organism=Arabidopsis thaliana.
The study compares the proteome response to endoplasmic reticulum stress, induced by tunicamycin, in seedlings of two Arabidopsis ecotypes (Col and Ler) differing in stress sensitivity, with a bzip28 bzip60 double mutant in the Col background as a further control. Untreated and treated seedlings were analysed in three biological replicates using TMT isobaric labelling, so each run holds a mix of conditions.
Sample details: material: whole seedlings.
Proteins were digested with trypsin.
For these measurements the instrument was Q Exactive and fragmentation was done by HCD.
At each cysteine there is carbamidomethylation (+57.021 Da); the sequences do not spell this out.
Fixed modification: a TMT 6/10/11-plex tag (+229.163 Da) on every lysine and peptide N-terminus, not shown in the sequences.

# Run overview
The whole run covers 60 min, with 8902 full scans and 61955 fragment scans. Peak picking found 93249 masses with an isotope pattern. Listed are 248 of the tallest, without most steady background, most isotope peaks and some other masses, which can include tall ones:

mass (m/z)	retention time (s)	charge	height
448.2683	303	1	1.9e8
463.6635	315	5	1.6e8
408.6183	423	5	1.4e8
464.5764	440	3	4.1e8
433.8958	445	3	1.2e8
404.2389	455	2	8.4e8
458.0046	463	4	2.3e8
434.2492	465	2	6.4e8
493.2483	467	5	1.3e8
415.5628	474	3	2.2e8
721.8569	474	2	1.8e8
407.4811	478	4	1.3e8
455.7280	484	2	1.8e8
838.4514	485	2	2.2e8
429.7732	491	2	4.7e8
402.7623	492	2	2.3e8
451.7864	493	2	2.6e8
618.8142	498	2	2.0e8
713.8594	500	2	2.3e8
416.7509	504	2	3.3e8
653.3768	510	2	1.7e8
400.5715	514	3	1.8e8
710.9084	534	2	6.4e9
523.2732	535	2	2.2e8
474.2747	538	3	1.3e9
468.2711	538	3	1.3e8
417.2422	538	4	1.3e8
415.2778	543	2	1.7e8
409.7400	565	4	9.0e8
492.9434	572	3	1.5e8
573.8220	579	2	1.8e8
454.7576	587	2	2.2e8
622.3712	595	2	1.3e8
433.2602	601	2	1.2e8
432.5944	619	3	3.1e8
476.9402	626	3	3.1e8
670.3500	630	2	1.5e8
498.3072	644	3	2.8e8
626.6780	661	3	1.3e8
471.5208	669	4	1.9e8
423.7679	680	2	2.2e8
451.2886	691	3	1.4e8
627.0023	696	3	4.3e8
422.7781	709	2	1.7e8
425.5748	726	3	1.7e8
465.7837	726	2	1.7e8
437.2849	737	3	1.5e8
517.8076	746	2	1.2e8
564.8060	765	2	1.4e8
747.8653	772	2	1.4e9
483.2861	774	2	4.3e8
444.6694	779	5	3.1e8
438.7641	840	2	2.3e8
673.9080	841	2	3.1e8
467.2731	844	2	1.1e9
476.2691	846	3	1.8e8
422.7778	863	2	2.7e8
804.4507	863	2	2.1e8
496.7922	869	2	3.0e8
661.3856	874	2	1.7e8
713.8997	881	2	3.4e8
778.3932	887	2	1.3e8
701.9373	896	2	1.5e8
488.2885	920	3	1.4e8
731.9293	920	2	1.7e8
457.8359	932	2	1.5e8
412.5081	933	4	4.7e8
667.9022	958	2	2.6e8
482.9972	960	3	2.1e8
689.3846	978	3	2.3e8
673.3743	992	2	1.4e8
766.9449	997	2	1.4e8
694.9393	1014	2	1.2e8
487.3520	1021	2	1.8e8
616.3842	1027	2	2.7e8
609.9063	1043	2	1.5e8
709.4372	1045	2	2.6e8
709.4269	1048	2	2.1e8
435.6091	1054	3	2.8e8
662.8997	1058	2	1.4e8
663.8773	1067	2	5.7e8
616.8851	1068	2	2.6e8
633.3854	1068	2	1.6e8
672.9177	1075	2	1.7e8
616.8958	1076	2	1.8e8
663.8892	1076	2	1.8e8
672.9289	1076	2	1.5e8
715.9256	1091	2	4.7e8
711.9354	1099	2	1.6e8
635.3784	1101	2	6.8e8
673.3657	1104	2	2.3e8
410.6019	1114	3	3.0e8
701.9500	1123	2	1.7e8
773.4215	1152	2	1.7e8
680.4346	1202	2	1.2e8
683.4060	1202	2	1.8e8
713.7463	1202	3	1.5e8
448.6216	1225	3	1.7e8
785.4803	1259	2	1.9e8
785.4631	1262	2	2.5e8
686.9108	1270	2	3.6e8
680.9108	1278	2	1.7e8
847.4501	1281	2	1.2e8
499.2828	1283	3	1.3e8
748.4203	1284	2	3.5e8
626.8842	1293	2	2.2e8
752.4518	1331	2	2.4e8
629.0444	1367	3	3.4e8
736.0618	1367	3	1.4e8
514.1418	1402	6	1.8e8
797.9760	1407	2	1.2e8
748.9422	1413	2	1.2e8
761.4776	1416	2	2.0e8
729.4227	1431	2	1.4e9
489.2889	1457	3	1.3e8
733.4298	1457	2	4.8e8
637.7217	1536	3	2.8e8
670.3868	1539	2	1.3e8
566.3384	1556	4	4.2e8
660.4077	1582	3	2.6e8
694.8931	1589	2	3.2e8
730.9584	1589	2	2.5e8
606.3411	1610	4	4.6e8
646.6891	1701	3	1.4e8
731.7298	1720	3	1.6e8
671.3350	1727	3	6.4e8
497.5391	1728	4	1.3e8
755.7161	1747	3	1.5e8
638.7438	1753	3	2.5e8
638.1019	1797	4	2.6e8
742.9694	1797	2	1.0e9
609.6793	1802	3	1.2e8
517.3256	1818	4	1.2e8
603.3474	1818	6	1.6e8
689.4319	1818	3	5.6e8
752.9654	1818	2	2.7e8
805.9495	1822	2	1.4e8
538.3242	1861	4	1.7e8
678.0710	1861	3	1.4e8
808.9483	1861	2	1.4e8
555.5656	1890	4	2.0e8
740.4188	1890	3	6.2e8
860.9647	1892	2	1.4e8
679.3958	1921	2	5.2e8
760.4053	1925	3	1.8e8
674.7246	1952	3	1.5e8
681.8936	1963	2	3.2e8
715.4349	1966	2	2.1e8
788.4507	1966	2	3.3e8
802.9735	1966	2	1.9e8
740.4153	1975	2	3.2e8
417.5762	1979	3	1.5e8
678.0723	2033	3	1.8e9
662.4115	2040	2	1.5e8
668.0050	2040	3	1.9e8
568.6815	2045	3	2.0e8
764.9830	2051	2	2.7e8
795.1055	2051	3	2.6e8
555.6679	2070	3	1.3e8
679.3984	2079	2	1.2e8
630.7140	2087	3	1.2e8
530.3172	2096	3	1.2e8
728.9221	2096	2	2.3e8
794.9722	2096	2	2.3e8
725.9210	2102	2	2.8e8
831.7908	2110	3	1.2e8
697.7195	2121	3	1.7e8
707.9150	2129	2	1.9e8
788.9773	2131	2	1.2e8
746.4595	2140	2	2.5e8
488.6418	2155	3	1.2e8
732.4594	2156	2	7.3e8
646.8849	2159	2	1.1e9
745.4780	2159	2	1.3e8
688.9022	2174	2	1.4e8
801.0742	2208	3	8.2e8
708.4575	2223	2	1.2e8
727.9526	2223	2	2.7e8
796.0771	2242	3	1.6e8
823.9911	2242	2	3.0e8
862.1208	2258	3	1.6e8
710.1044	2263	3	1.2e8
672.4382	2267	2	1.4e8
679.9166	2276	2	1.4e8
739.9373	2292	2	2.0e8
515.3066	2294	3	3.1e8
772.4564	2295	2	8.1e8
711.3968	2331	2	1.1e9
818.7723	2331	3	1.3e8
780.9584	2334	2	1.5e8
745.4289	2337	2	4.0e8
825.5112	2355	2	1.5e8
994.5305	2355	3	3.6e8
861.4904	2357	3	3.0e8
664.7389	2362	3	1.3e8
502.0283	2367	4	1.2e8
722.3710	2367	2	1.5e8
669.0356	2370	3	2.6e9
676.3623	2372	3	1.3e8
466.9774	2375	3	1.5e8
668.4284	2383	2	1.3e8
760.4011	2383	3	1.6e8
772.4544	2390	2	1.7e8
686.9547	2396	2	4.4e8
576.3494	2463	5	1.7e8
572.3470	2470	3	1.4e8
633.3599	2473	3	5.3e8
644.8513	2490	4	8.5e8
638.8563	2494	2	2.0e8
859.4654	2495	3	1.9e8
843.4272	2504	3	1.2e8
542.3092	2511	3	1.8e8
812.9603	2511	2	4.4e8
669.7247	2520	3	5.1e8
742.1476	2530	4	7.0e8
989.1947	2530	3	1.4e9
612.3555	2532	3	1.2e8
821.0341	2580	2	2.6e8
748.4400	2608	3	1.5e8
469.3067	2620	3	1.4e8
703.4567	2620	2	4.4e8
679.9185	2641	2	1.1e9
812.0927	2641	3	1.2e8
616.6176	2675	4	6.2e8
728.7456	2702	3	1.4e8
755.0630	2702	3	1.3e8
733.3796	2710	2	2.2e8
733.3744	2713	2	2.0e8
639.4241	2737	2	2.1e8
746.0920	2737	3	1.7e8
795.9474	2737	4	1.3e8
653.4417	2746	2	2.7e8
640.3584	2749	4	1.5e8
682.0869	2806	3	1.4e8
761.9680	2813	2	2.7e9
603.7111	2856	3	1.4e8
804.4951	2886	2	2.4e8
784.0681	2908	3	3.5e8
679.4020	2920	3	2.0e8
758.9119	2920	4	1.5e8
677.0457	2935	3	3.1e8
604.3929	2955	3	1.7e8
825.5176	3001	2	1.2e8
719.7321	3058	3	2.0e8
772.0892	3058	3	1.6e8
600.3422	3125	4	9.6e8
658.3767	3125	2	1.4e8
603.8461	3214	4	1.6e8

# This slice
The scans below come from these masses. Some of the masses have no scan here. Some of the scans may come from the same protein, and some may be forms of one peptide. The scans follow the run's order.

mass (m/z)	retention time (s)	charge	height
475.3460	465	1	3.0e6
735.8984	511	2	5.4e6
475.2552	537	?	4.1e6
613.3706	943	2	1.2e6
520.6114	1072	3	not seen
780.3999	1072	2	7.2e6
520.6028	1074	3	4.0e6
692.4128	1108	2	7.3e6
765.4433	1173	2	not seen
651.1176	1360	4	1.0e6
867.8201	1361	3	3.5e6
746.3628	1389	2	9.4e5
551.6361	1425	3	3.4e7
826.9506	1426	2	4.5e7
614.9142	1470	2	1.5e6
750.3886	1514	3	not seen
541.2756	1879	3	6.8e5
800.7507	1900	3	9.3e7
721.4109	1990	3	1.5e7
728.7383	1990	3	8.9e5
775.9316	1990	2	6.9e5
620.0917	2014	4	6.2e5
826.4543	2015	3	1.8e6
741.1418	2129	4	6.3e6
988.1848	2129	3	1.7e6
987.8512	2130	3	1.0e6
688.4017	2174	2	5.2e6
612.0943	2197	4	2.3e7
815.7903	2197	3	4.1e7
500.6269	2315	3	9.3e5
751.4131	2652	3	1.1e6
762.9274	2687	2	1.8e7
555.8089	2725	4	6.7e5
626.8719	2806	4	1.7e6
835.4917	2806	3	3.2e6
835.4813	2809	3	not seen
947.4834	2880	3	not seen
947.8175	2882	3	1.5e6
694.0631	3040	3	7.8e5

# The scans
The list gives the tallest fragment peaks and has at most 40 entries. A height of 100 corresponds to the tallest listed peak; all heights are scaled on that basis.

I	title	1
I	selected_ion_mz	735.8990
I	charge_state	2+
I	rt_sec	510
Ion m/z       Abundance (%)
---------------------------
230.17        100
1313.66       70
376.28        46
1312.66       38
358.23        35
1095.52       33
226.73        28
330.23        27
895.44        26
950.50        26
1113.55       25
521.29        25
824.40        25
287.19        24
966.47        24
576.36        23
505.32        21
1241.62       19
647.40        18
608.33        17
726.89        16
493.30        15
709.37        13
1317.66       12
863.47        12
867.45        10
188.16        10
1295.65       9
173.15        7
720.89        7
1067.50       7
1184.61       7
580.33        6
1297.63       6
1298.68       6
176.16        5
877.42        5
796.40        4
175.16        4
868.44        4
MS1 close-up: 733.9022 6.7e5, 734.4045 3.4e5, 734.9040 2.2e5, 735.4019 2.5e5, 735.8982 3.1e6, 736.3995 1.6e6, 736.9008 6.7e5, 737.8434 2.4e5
Marked peaks: y1 = 376.28 | y2 = 505.32 | y3 = 576.36 | y4 = 647.40 | y6 = 863.47 | y7 = 950.50 | y9 = 1184.61 | b1 = 287.19 | b2 = 358.23 | b3 = 521.29 | b4 = 608.33 | b6 = 824.40 | b7 = 895.44 | b8 = 966.47 | b9 = 1095.52 | b7-18 = 877.42 | a2 = 330.23 | a3 = 493.30 | a4 = 580.33 | a6 = 796.40 | a7 = 867.45 | p-18^2 = 726.89 | tag ion = 230.17 | a7+i = 868.44
Proposed peptides:
- GAYSESAAEK, probability 99%

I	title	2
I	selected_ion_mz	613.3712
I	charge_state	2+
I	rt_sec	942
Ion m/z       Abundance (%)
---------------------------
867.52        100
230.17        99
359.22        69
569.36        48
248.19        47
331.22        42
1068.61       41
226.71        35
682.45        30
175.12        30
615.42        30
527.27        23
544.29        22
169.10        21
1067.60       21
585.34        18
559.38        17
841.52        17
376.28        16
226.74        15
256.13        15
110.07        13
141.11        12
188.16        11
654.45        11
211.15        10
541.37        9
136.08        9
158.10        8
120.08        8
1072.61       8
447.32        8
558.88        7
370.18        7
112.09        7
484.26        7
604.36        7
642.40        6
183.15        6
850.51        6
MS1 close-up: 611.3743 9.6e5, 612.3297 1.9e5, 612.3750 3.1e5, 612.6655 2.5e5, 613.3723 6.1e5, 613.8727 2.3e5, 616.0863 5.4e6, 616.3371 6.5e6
Marked peaks: y1 = 175.12 | y5 = 544.29 | y8 = 867.52 | b1 = 359.22 | b3 = 569.36 | b4 = 682.45 | y1-17 = 158.10 | y5-17 = 527.27 | a1 = 331.22 | a3 = 541.37 | a4 = 654.45 | p-18^2 = 604.36 | PI-28 internal = 183.15 | PI internal = 211.15 | PGT internal = 256.13 | PGTN internal = 370.18 | R-17 immonium = 112.09 | tag ion = 230.17
Proposed peptides:
- EPIIPGTNR, probability 99%

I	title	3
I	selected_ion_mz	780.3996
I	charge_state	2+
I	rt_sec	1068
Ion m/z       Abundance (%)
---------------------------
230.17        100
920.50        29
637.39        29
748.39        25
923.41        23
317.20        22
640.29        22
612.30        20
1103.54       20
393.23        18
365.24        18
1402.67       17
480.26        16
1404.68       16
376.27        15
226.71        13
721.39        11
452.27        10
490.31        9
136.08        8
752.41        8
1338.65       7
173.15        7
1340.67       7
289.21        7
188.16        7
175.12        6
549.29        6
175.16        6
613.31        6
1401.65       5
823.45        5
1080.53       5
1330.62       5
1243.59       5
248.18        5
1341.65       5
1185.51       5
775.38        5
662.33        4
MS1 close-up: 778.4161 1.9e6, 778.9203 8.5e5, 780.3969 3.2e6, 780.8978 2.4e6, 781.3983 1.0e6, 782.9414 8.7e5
Marked peaks: y1 = 376.27 | y2 = 490.31 | y3 = 637.39 | y4 = 752.41 | y5 = 823.45 | y6 = 920.50 | y7 = 1080.53 | y8 = 1243.59 | b1 = 317.20 | b2 = 480.26 | b3 = 640.29 | b6 = 923.41 | a1 = 289.21 | a2 = 452.27 | a3 = 612.30 | Y immonium = 136.08 | tag ion = 230.17 | a3+i = 613.31
Proposed peptides:
- SYCPADFNK, probability 90%

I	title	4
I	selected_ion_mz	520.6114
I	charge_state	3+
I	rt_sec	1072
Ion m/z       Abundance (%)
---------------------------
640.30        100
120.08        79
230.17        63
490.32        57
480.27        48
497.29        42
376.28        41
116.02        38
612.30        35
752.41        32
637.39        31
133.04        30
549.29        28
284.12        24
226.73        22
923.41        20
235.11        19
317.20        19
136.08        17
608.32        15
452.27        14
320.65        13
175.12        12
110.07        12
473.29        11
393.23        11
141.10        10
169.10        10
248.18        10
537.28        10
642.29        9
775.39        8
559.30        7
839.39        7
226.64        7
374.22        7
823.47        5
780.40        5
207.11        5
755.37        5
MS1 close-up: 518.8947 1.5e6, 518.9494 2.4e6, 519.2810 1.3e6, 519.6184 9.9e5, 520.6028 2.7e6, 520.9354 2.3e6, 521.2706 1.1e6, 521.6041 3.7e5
Same neutral mass as scan 3, at another charge and at about the same time. Recurring here: scan 3's b1, b2, b3, b6, y1, y2, y3 and y4.
Marked peaks: y1 = 376.28 | y2 = 490.32 | y3 = 637.39 | y4 = 752.41 | b1 = 317.20 | b2 = 480.27 | b3 = 640.30 | b6 = 923.41 | y2-17 = 473.29 | a2 = 452.27 | a3 = 612.30 | p^2 = 780.40 | PA-28 internal = 141.10 | PA internal = 169.10 | PAD internal = 284.12 | F immonium = 120.08 | C(cam) immonium = 133.04 | Y immonium = 136.08 | tag ion = 230.17
Proposed peptides:
- SYCPADFNK, probability 99%

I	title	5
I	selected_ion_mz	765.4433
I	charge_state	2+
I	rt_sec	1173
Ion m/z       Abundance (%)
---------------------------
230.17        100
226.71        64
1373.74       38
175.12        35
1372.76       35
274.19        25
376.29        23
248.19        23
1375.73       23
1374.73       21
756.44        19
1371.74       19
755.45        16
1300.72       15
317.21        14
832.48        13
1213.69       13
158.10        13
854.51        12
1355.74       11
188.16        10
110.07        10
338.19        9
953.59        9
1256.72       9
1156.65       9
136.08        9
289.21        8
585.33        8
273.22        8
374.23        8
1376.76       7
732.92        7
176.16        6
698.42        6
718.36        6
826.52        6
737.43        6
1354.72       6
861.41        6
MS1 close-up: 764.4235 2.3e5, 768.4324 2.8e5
Marked peaks: y1 = 175.12 | y2 = 274.19 | y8 = 832.48 | y11 = 1156.65 | y12 = 1213.69 | b1 = 317.21 | b2 = 374.23 | b4 = 585.33 | b5 = 698.42 | b6 = 755.45 | b7 = 854.51 | b8 = 953.59 | b11 = 1256.72 | b12 = 1355.74 | y1-17 = 158.10 | b6-18 = 737.43 | a1 = 289.21 | a7 = 826.52 | p-18^2 = 756.44 | tag ion = 230.17
Proposed peptides:
- SGPNLGVVSSEVR, probability 99%

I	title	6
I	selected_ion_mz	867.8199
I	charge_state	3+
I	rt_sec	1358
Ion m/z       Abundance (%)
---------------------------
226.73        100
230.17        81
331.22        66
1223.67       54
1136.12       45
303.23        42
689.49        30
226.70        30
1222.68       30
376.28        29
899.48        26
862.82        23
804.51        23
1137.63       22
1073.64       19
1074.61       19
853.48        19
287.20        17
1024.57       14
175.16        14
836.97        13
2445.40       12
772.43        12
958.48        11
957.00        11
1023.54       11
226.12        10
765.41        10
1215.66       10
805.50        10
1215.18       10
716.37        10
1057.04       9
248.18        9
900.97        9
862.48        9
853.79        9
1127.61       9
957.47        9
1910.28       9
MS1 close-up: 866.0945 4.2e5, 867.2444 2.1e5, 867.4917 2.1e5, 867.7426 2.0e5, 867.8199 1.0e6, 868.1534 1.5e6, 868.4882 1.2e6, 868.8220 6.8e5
Marked peaks: y1 = 376.28 | y4 = 689.49 | y5 = 804.51 | y8 = 1073.64 | y13^2 = 772.43 | y17^2 = 1023.54 | y19^2 = 1136.12 | b1 = 331.22 | b4 = 716.37 | b15^2 = 899.48 | b16^2 = 957.00 | b18^2 = 1057.04 | y19-17^2 = 1127.61 | a1 = 303.23 | tag ion = 230.17 | y5+i = 805.50
Proposed peptides:
- TPQCTIQGSIGRPGDDTVLK, probability 90%

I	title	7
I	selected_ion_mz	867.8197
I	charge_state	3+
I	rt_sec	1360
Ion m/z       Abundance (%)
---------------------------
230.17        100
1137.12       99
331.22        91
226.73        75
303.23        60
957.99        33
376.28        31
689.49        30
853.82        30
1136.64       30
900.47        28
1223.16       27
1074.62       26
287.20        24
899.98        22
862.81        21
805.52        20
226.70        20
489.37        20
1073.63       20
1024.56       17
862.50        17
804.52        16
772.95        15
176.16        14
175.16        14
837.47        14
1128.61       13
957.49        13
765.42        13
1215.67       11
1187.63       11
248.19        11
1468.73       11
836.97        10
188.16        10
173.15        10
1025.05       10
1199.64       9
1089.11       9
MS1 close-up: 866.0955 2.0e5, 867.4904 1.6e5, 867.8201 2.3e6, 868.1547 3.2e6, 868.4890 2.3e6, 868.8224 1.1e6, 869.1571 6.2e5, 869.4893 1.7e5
Same precursor as scan 6 and at about the same time. Recurring here: scan 6's b1, y1, y4, y5 and y8.
Marked peaks: y1 = 376.28 | y2 = 489.37 | y4 = 689.49 | y5 = 804.52 | y8 = 1073.63 | b1 = 331.22 | a1 = 303.23 | tag ion = 230.17 | y8+i = 1074.62
Proposed peptides:
- TPQCTIQGSIGRPGDDTVLK, probability 90%

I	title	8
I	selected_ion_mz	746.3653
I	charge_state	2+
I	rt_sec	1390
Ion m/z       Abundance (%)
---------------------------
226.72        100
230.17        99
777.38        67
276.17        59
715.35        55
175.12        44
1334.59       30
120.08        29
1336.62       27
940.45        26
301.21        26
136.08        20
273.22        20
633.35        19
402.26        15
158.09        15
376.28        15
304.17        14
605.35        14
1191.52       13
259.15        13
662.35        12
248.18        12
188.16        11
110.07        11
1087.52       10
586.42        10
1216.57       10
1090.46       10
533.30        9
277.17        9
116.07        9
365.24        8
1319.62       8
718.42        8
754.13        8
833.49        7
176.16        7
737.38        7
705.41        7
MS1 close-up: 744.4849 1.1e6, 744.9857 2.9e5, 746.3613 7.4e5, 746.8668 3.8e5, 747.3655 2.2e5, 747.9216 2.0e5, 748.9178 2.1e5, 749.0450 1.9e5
Marked peaks: y1 = 175.12 | y2 = 276.17 | y5 = 715.35 | y8 = 1090.46 | y9 = 1191.52 | b1 = 301.21 | b2 = 402.26 | b3 = 533.30 | b4 = 662.35 | b5 = 777.38 | b6 = 940.45 | b7 = 1087.52 | b8 = 1216.57 | y1-17 = 158.09 | y2-17 = 259.15 | a1 = 273.22 | p-18^2 = 737.38 | F immonium = 120.08 | Y immonium = 136.08 | tag ion = 230.17 | y2+i = 277.17
Proposed peptides:
- ATMEDYFETR, probability 99%

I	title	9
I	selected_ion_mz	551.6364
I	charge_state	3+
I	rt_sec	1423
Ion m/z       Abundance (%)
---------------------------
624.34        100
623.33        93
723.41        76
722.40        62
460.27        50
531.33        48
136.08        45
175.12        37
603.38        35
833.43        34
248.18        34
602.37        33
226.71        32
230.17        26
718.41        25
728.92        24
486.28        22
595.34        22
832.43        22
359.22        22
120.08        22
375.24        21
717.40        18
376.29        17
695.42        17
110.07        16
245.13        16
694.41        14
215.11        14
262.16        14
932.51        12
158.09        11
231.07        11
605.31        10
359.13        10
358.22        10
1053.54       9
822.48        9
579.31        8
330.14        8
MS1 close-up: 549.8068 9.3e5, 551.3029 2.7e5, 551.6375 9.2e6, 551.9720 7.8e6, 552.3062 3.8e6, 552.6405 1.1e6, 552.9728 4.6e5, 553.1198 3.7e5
Marked peaks: y1 = 175.12 | y2 = 262.16 | y3 = 375.24 | y5 = 531.33 | y6 = 602.37 | y7 = 717.40 | y8 = 832.43 | b1 = 359.22 | b2 = 460.27 | b3 = 623.33 | b4 = 722.40 | y1-17 = 158.09 | y2-17 = 245.13 | y3-17 = 358.22 | a3 = 595.34 | a4 = 694.41 | VD internal = 215.11 | DD internal = 231.07 | VDD internal = 330.14 | DDAG internal = 359.13 | Y immonium = 136.08 | tag ion = 230.17
Proposed peptides:
- ETYVVDDAGVLSR, probability 99%

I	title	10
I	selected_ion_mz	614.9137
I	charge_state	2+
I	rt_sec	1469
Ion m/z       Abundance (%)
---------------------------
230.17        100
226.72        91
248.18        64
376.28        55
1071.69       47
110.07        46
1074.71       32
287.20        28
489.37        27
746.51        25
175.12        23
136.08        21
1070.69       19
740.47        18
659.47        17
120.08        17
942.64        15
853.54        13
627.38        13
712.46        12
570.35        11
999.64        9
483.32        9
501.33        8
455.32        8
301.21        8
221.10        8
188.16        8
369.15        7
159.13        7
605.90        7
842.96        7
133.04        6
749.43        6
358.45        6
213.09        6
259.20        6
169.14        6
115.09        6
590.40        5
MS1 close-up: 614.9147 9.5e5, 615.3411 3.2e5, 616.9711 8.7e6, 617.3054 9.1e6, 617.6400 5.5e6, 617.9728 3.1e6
Marked peaks: y1 = 376.28 | y2 = 489.37 | y4 = 659.47 | y5 = 746.51 | y7 = 942.64 | b1 = 287.20 | b3 = 483.32 | b4 = 570.35 | b5 = 627.38 | b6 = 740.47 | b7 = 853.54 | a1 = 259.20 | a3 = 455.32 | a6 = 712.46 | p-18^2 = 605.90 | tag ion = 230.17
Proposed peptides:
- GPVSGILK, probability 99%

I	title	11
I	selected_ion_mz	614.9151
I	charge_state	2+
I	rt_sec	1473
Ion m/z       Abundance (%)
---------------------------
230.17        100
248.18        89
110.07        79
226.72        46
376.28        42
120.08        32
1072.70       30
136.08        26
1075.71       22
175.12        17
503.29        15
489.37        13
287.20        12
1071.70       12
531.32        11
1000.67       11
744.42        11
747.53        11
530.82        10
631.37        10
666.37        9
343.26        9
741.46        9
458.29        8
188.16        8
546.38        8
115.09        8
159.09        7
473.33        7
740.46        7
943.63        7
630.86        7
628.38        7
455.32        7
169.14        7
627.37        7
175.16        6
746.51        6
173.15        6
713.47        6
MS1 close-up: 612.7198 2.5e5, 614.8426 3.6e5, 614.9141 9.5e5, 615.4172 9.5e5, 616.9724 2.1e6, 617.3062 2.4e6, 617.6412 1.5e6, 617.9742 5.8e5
Same precursor as scan 10 and at about the same time. Recurring here: scan 10's b1, b5, b6, y1, y2 and y5.
Marked peaks: y1 = 376.28 | y2 = 489.37 | y5 = 746.51 | b1 = 287.20 | b5 = 627.37 | b6 = 740.46 | a3 = 455.32 | tag ion = 230.17
Proposed peptides:
- GPVSGILK, probability 90%

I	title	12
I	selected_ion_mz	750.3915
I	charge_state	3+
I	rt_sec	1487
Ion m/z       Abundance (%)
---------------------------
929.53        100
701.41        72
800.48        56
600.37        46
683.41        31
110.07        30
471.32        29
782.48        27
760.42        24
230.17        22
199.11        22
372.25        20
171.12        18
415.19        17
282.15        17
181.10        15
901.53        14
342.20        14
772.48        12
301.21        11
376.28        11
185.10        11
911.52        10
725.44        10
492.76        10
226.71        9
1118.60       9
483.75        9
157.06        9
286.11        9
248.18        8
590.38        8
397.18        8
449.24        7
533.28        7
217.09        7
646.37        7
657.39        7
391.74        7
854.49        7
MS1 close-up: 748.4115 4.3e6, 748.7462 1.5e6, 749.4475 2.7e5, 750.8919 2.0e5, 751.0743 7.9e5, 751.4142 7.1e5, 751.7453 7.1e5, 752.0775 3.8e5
Marked peaks: y7 = 725.44 | y8 = 854.49 | y10 = 1118.60 | b3 = 533.28 | b4 = 646.37 | b5 = 760.42 | b6^2 = 449.24 | b7^2 = 492.76 | b7-18^2 = 483.75 | H immonium = 110.07 | tag ion = 230.17
Proposed peptides:
- SESINHSFTYESPLPVGR, probability 90%

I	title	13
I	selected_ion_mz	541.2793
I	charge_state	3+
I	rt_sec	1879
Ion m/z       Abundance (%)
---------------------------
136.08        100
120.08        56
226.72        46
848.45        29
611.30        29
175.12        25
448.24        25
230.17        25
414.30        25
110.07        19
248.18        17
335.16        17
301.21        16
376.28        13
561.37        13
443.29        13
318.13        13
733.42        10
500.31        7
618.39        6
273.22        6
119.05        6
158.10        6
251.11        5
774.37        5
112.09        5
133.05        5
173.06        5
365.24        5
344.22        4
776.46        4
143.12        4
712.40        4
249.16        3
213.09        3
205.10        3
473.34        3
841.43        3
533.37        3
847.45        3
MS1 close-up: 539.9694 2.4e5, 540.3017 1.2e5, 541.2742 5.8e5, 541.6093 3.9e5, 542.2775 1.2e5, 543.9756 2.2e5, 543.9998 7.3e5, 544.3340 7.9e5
Marked peaks: y1 = 175.12 | y2 = 335.16 | y3 = 448.24 | y4 = 611.30 | y5 = 774.37 | b1 = 301.21 | b2 = 414.30 | b3 = 561.37 | b4 = 618.39 | b5 = 733.42 | b6 = 848.45 | y1-17 = 158.10 | y2-17 = 318.13 | a1 = 273.22 | a3 = 533.37 | GD internal = 173.06 | FG internal = 205.10 | R-17 immonium = 112.09 | F immonium = 120.08 | C(cam) immonium = 133.05 | Y immonium = 136.08 | tag ion = 230.17
Proposed peptides:
- ALFGDDYYICR, probability 99%

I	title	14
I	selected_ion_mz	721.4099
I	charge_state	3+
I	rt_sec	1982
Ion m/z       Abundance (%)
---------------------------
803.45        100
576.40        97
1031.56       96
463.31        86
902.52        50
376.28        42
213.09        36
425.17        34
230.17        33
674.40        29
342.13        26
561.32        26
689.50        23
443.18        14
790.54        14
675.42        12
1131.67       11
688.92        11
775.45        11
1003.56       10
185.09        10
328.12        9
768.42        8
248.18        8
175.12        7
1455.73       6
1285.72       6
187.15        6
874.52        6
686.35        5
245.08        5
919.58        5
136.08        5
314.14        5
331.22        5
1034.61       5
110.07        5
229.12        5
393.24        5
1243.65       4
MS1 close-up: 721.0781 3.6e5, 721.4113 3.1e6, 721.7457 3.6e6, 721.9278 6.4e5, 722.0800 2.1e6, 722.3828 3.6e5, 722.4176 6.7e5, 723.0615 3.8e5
Marked peaks: y1 = 376.28 | y2 = 463.31 | y3 = 576.40 | y5 = 790.54 | y6 = 919.58 | y7 = 1034.61 | y8 = 1131.67 | b1 = 331.22 | b3 = 561.32 | b4 = 674.40 | b5 = 803.45 | b6 = 902.52 | b7 = 1031.56 | b9 = 1243.65 | b11-18 = 1455.73 | a5 = 775.45 | a6 = 874.52 | a7 = 1003.56 | PD-28 internal = 185.09 | PD internal = 213.09 | EV internal = 229.12 | DE internal = 245.08 | EPD internal = 342.13 | PDET internal = 443.18 | tag ion = 230.17
Proposed peptides:
- TTELEVEPDETILSK, probability 99%

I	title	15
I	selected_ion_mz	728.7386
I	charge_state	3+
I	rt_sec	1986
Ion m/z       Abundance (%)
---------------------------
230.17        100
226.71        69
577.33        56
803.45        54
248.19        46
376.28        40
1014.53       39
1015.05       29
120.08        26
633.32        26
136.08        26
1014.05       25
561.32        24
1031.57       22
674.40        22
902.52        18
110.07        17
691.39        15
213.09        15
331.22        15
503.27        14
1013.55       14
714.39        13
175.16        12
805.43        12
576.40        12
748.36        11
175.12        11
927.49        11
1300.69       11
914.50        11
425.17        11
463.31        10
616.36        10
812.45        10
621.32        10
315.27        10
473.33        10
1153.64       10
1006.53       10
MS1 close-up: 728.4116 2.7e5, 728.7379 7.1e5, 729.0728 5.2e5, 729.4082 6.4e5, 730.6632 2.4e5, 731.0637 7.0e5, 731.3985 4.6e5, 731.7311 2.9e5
Compared with scan 14, this peptide measures about 21.99 Da heavier. The peaks in common include scan 14's b3, b4, b5, b6, b7, y1, y2 and y3. Shifted by that mass: scan 14's y8 to 1153.64.
Marked peaks: y1 = 376.28 | y2 = 463.31 | y3 = 576.40 | y8 = 1153.64 | y8^2 = 577.33 | y10^2 = 691.39 | y12^2 = 812.45 | y14^2 = 927.49 | b1 = 331.22 | b3 = 561.32 | b4 = 674.40 | b5 = 803.45 | b6 = 902.52 | b7 = 1031.57 | b7-18 = 1013.55 | tag ion = 230.17
Proposed peptides:
- TTELEVEPDETILSK plus a sodium ion in place of a proton (+21.982 Da), site not determined, probability 90%

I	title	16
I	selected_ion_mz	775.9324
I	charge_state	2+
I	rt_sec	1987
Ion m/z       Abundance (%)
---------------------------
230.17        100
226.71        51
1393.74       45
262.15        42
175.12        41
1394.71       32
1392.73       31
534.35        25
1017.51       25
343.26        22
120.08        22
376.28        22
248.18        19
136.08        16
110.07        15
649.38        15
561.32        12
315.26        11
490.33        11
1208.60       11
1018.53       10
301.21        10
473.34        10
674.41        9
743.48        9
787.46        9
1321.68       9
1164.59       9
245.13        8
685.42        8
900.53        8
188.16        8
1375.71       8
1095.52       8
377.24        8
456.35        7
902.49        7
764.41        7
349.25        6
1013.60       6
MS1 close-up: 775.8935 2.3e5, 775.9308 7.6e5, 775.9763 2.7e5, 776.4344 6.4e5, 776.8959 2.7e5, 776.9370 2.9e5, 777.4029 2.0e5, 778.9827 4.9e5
Marked peaks: y1 = 175.12 | y4 = 534.35 | y5 = 649.38 | y6 = 764.41 | y9 = 1095.52 | y10 = 1208.60 | b1 = 343.26 | b2 = 456.35 | b5 = 787.46 | b6 = 902.49 | b7 = 1017.51 | b8 = 1164.59 | a1 = 315.26 | F immonium = 120.08 | tag ion = 230.17 | b7+i = 1018.53
Proposed peptides:
- LISEDDDFIVR, probability 99%

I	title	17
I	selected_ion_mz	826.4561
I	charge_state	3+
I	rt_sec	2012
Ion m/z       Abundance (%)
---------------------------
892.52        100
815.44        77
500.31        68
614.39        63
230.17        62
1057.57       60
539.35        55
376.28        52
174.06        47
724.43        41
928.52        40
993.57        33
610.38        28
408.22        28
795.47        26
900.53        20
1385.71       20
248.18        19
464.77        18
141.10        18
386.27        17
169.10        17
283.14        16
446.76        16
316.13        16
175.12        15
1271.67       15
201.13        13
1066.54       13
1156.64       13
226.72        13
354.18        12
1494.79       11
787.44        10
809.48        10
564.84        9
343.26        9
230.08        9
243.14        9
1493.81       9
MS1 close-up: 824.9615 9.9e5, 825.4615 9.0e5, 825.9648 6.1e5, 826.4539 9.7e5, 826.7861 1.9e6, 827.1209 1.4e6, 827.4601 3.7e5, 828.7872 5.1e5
Marked peaks: y1 = 376.28 | y2 = 539.35 | y3 = 610.38 | y4 = 724.43 | y5 = 795.47 | y6 = 892.52 | y6^2 = 446.76 | y7 = 993.57 | b2 = 386.27 | b3 = 500.31 | b5 = 815.44 | b6 = 928.52 | b7 = 1057.57 | b8 = 1156.64 | b9 = 1271.67 | b11 = 1385.71 | a5 = 787.44 | a6 = 900.53 | PA-28 internal = 141.10 | PA internal = 169.10 | VT internal = 201.13 | DGG internal = 230.08 | IE internal = 243.14 | PAN internal = 283.14 | PW[+31.9898] internal = 316.13 | PANA internal = 354.18 | tag ion = 230.17
Proposed peptides:
- GVNPW[+31.9898]IEVDGGVTPANAYK, probability 90%

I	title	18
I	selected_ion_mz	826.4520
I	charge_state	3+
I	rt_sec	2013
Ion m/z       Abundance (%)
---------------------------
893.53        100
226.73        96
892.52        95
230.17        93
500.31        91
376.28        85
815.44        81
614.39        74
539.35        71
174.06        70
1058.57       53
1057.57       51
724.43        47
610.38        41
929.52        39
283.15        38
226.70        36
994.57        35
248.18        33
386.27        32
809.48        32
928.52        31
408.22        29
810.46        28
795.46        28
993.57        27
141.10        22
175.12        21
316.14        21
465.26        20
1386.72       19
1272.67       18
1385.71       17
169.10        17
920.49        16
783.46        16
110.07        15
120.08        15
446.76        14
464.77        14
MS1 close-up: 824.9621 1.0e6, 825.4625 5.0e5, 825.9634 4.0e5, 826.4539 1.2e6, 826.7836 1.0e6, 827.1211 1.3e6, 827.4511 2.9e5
The same precursor as scan 17 and at about the same time. The peaks in common include that scan's y1, y2, y3, y4, y5, y6, y6^2 and y7.
Marked peaks: y1 = 376.28 | y2 = 539.35 | y3 = 610.38 | y4 = 724.43 | y5 = 795.46 | y6 = 892.52 | y6^2 = 446.76 | y7 = 993.57 | b2 = 386.27 | b3 = 500.31 | b5 = 815.44 | b6 = 928.52 | b7 = 1057.57 | b11 = 1385.71 | PA-28 internal = 141.10 | PA internal = 169.10 | PAN internal = 283.15 | PW[+31.9898] internal = 316.14 | tag ion = 230.17 | y6+i = 893.53 | b7+i = 1058.57 | b11+i = 1386.72
Proposed peptides:
- GVNPW[+31.9898]IEVDGGVTPANAYK, probability 90%

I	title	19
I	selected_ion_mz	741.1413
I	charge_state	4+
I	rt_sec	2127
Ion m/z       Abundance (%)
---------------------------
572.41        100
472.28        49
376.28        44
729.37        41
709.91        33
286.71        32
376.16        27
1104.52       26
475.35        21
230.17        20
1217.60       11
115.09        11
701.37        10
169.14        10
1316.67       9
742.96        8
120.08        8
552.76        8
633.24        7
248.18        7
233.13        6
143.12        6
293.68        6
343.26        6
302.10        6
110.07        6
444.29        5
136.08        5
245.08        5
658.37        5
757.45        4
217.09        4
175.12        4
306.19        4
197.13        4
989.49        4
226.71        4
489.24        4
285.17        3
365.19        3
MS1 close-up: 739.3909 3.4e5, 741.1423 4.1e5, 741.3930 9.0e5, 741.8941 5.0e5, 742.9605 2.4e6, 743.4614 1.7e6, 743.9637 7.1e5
Marked peaks: y1 = 376.28 | y2 = 475.35 | y3 = 572.41 | y3^2 = 286.71 | b3 = 472.28 | b5 = 729.37 | b7 = 989.49 | b8 = 1104.52 | b9 = 1217.60 | b10 = 1316.67 | a3 = 444.29 | a5 = 701.37 | PV-28 internal = 169.14 | PV internal = 197.13 | ES internal = 217.09 | DE internal = 245.08 | DEG internal = 302.10 | PYD internal = 376.16 | PYDI internal = 489.24 | PCPYD internal = 633.24 | Y immonium = 136.08 | tag ion = 230.17
Proposed peptides:
- GGQPCPYDIVQESSEVDEGIPVK, probability 90%

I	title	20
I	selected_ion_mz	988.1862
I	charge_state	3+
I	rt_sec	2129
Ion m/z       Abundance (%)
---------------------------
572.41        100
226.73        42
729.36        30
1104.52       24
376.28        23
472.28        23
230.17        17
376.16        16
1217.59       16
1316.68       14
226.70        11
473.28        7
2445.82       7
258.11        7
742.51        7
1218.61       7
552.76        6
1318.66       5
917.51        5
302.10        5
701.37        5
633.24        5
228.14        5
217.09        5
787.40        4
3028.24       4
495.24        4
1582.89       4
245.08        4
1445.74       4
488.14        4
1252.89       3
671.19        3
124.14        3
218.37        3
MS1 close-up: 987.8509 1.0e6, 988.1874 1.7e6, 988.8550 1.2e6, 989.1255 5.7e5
Marked peaks: y1 = 376.28 | y3 = 572.41 | y5 = 742.51 | b3 = 472.28 | b5 = 729.36 | b8 = 1104.52 | b9 = 1217.59 | b10 = 1316.68 | a5 = 701.37 | ES internal = 217.09 | VQ internal = 228.14 | DE internal = 245.08 | QE internal = 258.11 | DEG internal = 302.10 | PYD internal = 376.16 | PCPYD internal = 633.24 | tag ion = 230.17 | b3+i = 473.28 | b9+i = 1218.61
Proposed peptides:
- GGQPCPYDIVQESSEVDEGIPVK picked at isotope +1, probability 90%

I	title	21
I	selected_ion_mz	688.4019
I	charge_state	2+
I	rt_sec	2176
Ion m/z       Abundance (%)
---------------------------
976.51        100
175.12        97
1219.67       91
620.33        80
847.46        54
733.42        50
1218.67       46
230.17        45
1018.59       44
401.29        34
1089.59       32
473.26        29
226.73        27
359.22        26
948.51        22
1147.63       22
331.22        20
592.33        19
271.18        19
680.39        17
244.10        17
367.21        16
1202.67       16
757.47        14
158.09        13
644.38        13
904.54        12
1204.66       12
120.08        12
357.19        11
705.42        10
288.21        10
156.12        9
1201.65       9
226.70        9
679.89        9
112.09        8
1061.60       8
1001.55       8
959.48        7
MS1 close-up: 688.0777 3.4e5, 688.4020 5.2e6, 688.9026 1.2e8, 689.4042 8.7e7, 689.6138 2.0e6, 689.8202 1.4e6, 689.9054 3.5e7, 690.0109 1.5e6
Marked peaks: y1 = 175.12 | y2 = 288.21 | y3 = 401.29 | y5 = 644.38 | y6 = 757.47 | b5 = 847.46 | y1-17 = 158.09 | y2-17 = 271.18 | p-17^2 = 679.89 | LDQ internal = 357.19 | R-17 immonium = 112.09 | tag ion = 230.17
Proposed peptides:
- M[+15.9949]LELDQILR, probability 99%

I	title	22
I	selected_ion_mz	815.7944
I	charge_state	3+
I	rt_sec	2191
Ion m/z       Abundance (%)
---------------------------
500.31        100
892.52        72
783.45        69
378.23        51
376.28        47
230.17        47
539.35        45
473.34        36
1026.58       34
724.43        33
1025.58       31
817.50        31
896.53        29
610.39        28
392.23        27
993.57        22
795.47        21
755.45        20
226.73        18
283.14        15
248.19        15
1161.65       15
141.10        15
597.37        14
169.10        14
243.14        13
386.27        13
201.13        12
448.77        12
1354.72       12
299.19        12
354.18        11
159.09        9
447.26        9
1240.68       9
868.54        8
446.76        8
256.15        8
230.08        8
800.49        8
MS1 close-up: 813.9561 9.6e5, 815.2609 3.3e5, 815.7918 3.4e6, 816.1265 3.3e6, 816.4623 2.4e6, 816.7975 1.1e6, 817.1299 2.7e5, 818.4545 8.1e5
Compared with scan 18, the neutral mass is about 31.97 Da lighter. The peaks in common include that scan's y1, y2, y3, y4, y5, y6, y6^2 and y7. Moved by the same mass: that scan's b5 to 783.45, b6 to 896.53, b7 to 1025.58.
Marked peaks: y1 = 376.28 | y2 = 539.35 | y3 = 610.39 | y4 = 724.43 | y5 = 795.47 | y6 = 892.52 | y6^2 = 446.76 | y7 = 993.57 | b2 = 386.27 | b3 = 500.31 | b4 = 597.37 | b5 = 783.45 | b6 = 896.53 | b7 = 1025.58 | a5 = 755.45 | a6 = 868.54 | PA-28 internal = 141.10 | PA internal = 169.10 | VT internal = 201.13 | DGG internal = 230.08 | IE internal = 243.14 | PAN internal = 283.14 | PANA internal = 354.18 | W immonium = 159.09 | tag ion = 230.17 | y6^2+i = 447.26 | b7+i = 1026.58
Proposed peptides:
- GVNPWIEVDGGVTPANAYK, probability 99%

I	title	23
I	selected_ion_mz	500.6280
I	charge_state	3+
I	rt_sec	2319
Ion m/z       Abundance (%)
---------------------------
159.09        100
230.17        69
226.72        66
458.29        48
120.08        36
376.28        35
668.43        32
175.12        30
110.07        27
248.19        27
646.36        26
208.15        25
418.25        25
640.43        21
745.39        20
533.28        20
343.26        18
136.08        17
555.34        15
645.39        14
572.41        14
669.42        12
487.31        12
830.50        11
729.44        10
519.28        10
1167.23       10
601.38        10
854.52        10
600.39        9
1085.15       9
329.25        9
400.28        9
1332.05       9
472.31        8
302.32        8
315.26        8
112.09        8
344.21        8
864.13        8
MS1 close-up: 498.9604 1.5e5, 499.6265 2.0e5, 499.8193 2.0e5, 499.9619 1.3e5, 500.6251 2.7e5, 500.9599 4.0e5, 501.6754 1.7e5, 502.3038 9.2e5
Marked peaks: nothing assigned
Proposed peptides: no confident match

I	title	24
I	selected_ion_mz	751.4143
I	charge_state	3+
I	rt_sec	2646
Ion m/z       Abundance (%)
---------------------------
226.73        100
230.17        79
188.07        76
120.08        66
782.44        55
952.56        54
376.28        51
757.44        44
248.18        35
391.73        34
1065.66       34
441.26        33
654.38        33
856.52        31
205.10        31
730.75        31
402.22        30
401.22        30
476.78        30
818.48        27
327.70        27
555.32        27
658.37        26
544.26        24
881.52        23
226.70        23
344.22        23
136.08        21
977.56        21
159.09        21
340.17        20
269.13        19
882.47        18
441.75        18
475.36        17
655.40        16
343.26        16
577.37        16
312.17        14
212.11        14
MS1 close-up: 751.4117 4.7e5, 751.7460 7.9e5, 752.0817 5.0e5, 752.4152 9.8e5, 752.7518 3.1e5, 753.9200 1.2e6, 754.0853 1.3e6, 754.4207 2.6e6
Marked peaks: y1 = 205.10 | y6 = 544.26 | b1 = 344.22 | b2 = 441.26 | b3 = 555.32 | b4 = 654.38 | b5 = 782.44 | b6 = 881.52 | b7 = 952.56 | b8 = 1065.66 | PGG internal = 212.11 | PGGG internal = 269.13 | PGGGA internal = 340.17 | W immonium = 159.09 | tag ion = 230.17
Proposed peptides:
- NPNVQVAIIEQSVSPGGGAW, probability 99%

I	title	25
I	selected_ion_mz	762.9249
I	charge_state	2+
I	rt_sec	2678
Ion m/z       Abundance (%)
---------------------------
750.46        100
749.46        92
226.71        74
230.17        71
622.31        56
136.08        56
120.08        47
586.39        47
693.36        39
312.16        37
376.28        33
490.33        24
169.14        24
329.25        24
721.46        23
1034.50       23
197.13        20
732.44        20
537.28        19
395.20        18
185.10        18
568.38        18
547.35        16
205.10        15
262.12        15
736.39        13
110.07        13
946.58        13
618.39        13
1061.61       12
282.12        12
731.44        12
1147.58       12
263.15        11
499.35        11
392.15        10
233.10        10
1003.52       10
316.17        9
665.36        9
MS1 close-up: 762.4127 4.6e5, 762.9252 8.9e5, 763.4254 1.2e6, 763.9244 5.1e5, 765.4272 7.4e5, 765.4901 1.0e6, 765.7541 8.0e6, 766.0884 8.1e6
Marked peaks: y2 = 263.15 | b1 = 329.25 | b3 = 499.35 | b4 = 586.39 | b5 = 749.46 | b4-18 = 568.38 | b5-18 = 731.44 | a5 = 721.46 | PVD internal = 312.16 | Y immonium = 136.08 | tag ion = 230.17
Proposed peptides:
- VLGSYPVDTTML, probability 90%

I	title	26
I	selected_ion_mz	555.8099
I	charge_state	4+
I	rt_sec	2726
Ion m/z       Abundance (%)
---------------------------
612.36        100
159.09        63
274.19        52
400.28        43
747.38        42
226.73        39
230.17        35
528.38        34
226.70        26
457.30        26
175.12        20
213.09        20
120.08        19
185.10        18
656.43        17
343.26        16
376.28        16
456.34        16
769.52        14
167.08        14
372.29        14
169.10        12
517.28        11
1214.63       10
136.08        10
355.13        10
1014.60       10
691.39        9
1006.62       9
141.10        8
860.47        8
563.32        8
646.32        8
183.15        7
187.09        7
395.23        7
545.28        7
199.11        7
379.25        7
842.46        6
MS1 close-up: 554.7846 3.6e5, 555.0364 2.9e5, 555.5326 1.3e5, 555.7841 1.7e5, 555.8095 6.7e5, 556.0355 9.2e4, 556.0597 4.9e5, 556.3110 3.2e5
Marked peaks: y1 = 175.12 | y2 = 274.19 | y4 = 517.28 | y5 = 646.32 | y6 = 747.38 | y10 = 1214.63 | b2 = 400.28 | b4 = 612.36 | a2 = 372.29 | PA-28 internal = 141.10 | PS-18 internal = 167.08 | PA internal = 169.10 | PS internal = 185.10 | PD internal = 213.09 | PPSL internal = 395.23 | PPSLPA internal = 563.32 | W immonium = 159.09 | tag ion = 230.17
Proposed peptides:
- GLPDPPSLPAWLTEQDVR, probability 99%

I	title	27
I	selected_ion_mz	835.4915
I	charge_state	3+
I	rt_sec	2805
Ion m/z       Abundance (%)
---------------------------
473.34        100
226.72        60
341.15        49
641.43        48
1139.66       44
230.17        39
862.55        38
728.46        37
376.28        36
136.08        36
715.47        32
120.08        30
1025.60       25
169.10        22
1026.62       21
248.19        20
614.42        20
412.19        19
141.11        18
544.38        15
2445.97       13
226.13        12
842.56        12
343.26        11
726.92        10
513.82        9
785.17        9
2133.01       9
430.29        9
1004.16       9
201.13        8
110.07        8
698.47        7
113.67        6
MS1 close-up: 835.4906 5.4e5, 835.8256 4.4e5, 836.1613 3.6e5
Marked peaks: y1 = 376.28 | y2 = 473.34 | y3 = 544.38 | y4 = 641.43 | y5 = 728.46 | b1 = 343.26 | b2 = 430.29 | b4 = 614.42 | b5 = 715.47 | b6 = 862.55 | b7 = 1025.60 | b8 = 1139.66 | PA-28 internal = 141.11 | PA internal = 169.10 | SI internal = 201.13 | PAG internal = 226.13 | PAGD internal = 341.15 | TFY internal = 412.19 | F immonium = 120.08 | Y immonium = 136.08 | tag ion = 230.17 | b7+i = 1026.62
Proposed peptides:
- LSIATFYNPAGDAIISPAPK, probability 99%

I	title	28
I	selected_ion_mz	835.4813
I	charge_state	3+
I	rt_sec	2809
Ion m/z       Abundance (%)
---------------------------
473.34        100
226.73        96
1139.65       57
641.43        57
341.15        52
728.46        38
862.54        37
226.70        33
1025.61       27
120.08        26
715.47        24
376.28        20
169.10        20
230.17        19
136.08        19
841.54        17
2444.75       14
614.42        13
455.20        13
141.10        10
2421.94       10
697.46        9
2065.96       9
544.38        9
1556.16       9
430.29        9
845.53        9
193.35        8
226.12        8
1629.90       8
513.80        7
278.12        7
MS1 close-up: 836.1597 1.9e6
The same precursor as scan 27 and at about the same time. The peaks in common include that scan's b6, b7, b8, y1, y2, y3, y4 and y5.
Marked peaks: y1 = 376.28 | y2 = 473.34 | y3 = 544.38 | y4 = 641.43 | y5 = 728.46 | b2 = 430.29 | b4 = 614.42 | b5 = 715.47 | b6 = 862.54 | b7 = 1025.61 | b8 = 1139.65 | b5-18 = 697.46 | PA-28 internal = 141.10 | PA internal = 169.10 | PAG internal = 226.12 | YN internal = 278.12 | PAGD internal = 341.15 | F immonium = 120.08 | Y immonium = 136.08 | tag ion = 230.17
Proposed peptides:
- LSIATFYNPAGDAIISPAPK, probability 99%

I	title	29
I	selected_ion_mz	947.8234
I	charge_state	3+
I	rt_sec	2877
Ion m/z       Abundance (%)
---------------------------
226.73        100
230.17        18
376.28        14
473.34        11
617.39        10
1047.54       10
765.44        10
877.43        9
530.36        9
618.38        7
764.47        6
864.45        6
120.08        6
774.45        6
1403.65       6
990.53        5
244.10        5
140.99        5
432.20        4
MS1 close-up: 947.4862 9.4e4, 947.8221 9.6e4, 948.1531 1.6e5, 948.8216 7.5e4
Marked peaks: y1 = 376.28 | y2 = 473.34 | y3 = 530.36 | y4 = 617.39 | y5 = 764.47 | b5 = 877.43 | b6 = 990.53 | b7 = 1047.54 | F immonium = 120.08 | tag ion = 230.17
Proposed peptides:
- LMCENLGLDQEDIMNAFSGPK picked at isotope +1, probability 85%
- another sequence or form, probability 15%

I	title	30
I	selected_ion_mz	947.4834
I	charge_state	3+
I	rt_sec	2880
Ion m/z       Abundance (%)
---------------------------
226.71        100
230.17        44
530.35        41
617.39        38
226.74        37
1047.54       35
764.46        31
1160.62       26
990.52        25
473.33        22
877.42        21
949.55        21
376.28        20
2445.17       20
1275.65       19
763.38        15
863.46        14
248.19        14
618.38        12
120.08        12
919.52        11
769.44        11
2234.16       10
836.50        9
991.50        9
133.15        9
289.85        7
Marked peaks: y1 = 376.28 | y2 = 473.33 | y3 = 530.35 | y4 = 617.39 | y5 = 764.46 | y7 = 949.55 | b4 = 763.38 | b5 = 877.42 | b6 = 990.52 | b7 = 1047.54 | b8 = 1160.62 | b9 = 1275.65 | F immonium = 120.08 | tag ion = 230.17
Proposed peptides:
- LMCENLGLDQEDIMNAFSGPK, probability 99%

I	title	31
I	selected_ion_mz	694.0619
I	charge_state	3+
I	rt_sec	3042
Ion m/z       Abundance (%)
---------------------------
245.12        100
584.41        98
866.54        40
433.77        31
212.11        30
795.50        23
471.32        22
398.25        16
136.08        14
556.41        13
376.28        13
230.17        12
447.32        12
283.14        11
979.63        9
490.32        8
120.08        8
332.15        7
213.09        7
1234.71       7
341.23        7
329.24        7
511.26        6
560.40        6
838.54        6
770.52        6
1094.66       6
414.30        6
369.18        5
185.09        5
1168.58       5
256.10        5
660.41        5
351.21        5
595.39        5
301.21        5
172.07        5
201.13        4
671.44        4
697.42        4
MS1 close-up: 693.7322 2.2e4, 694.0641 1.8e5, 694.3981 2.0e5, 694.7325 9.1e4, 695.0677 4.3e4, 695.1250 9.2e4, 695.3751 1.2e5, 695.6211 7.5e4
Marked peaks: y2 = 245.12 | y3 = 332.15 | b1 = 301.21 | b2 = 414.30 | b3 = 471.32 | b4 = 584.41 | b6 = 795.50 | b7 = 866.54 | b8 = 979.63 | b9 = 1094.66 | b11-18 = 1234.71 | a4 = 556.41 | a7 = 838.54 | GN internal = 172.07 | SP internal = 185.09 | LS internal = 201.13 | PN internal = 212.11 | PNA internal = 283.14 | PNAID internal = 511.26 | tag ion = 230.17
Proposed peptides:
- ALGLPNAIDGTLVGNLSPE, probability 99%

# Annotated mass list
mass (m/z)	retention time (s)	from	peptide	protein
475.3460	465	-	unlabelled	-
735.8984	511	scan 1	GAYSESAAEK	ADT2
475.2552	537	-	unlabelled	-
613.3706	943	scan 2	EPIIPGTNR	ADT2
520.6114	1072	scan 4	SYCPADFNK	GLUTRBP
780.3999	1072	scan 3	SYCPADFNK	GLUTRBP
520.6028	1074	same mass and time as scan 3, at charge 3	SYCPADFNK	GLUTRBP
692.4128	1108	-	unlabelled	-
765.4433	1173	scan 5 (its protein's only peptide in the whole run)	SGPNLGVVSSEVR	MED18 (rests on one peptide)
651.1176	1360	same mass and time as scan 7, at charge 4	TPQCTIQGSIGRPGDDTVLK	GLUTRBP
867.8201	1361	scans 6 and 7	TPQCTIQGSIGRPGDDTVLK	GLUTRBP
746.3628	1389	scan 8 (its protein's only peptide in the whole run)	ATMEDYFETR	At1g43900 (rests on one peptide)
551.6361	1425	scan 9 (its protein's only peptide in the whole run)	ETYVVDDAGVLSR	At1g54780 (rests on one peptide)
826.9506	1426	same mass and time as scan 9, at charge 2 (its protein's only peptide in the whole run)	ETYVVDDAGVLSR	At1g54780 (rests on one peptide)
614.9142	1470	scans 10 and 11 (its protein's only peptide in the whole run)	GPVSGILK	MFS1 (rests on one peptide)
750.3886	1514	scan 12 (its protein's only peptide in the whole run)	SESINHSFTYESPLPVGR	PAF1 (or a close relative) (rests on one peptide)
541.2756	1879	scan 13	ALFGDDYYICR	soluble epoxide hydrolase (A0A178V3C7)
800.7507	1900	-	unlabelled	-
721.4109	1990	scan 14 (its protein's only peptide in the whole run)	TTELEVEPDETILSK	FDC1 (rests on one peptide)
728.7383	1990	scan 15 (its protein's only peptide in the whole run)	TTELEVEPDETILSK, carrying a sodium ion in place of a proton (+21.982 Da) at an undetermined site	FDC1 (rests on one peptide)
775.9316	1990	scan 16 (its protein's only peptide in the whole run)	LISEDDDFIVR	Uncharacterized protein (A0A178U9K0) (rests on one peptide)
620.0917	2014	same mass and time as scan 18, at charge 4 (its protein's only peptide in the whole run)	GVNPW[+31.9898]IEVDGGVTPANAYK	RPE (rests on one peptide)
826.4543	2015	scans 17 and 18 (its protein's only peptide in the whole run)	GVNPW[+31.9898]IEVDGGVTPANAYK	RPE (rests on one peptide)
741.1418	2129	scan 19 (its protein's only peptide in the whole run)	GGQPCPYDIVQESSEVDEGIPVK	KTI4 (rests on one peptide)
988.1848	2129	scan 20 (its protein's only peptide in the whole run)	GGQPCPYDIVQESSEVDEGIPVK picked at isotope +1	KTI4 (rests on one peptide)
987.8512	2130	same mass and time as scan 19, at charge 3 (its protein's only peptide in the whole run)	GGQPCPYDIVQESSEVDEGIPVK	KTI4 (rests on one peptide)
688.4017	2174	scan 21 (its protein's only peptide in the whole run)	M[+15.9949]LELDQILR	DGS1 (rests on one peptide)
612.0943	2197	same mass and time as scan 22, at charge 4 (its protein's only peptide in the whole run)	GVNPWIEVDGGVTPANAYK	RPE (rests on one peptide)
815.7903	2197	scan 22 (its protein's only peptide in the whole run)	GVNPWIEVDGGVTPANAYK	RPE (rests on one peptide)
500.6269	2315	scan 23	unlabelled	-
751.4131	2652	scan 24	NPNVQVAIIEQSVSPGGGAW	THI1
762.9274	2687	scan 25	VLGSYPVDTTML	ADT2
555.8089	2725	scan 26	GLPDPPSLPAWLTEQDVR	soluble epoxide hydrolase (A0A178V3C7)
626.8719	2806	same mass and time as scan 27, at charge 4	LSIATFYNPAGDAIISPAPK	ACO1
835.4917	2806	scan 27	LSIATFYNPAGDAIISPAPK	ACO1
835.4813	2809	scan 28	LSIATFYNPAGDAIISPAPK	ACO1
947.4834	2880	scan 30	LMCENLGLDQEDIMNAFSGPK	ACO1
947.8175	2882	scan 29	LMCENLGLDQEDIMNAFSGPK picked at isotope +1	ACO1
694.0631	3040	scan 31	ALGLPNAIDGTLVGNLSPE	THI1

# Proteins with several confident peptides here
- Scans 1, 2 and 25: 3 peptides of Arogenate dehydratase/prephenate dehydratase 2, chloroplastic (ADT2, Q9SSE7). These scans cover residues 108-117, 276-284 and 370-381 of its 381 residues.
- Scans 3, 4, 6 and 7: 2 peptides of Glutamyl-tRNA reductase-binding protein, chloroplastic (GLUTRBP, Q9LU39). These scans cover residues 128-147 and 290-298 of its 317 residues.
- Scans 13 and 26: 2 peptides of soluble epoxide hydrolase (At4g02340, A0A178V3C7). These scans cover residues 143-153 and 195-212 of its 324 residues.
- Scans 24 and 31: 2 peptides of Thiamine thiazole synthase, chloroplastic (THI1, Q38814). These scans cover residues 105-124 and 317-335 of its 349 residues.
- Scans 27, 28, 29 and 30: 2 peptides of 1-aminocyclopropane-1-carboxylate oxidase 1 (ACO1, Q9ZUN4). These scans cover residues 136-156 and 251-270 of its 310 residues.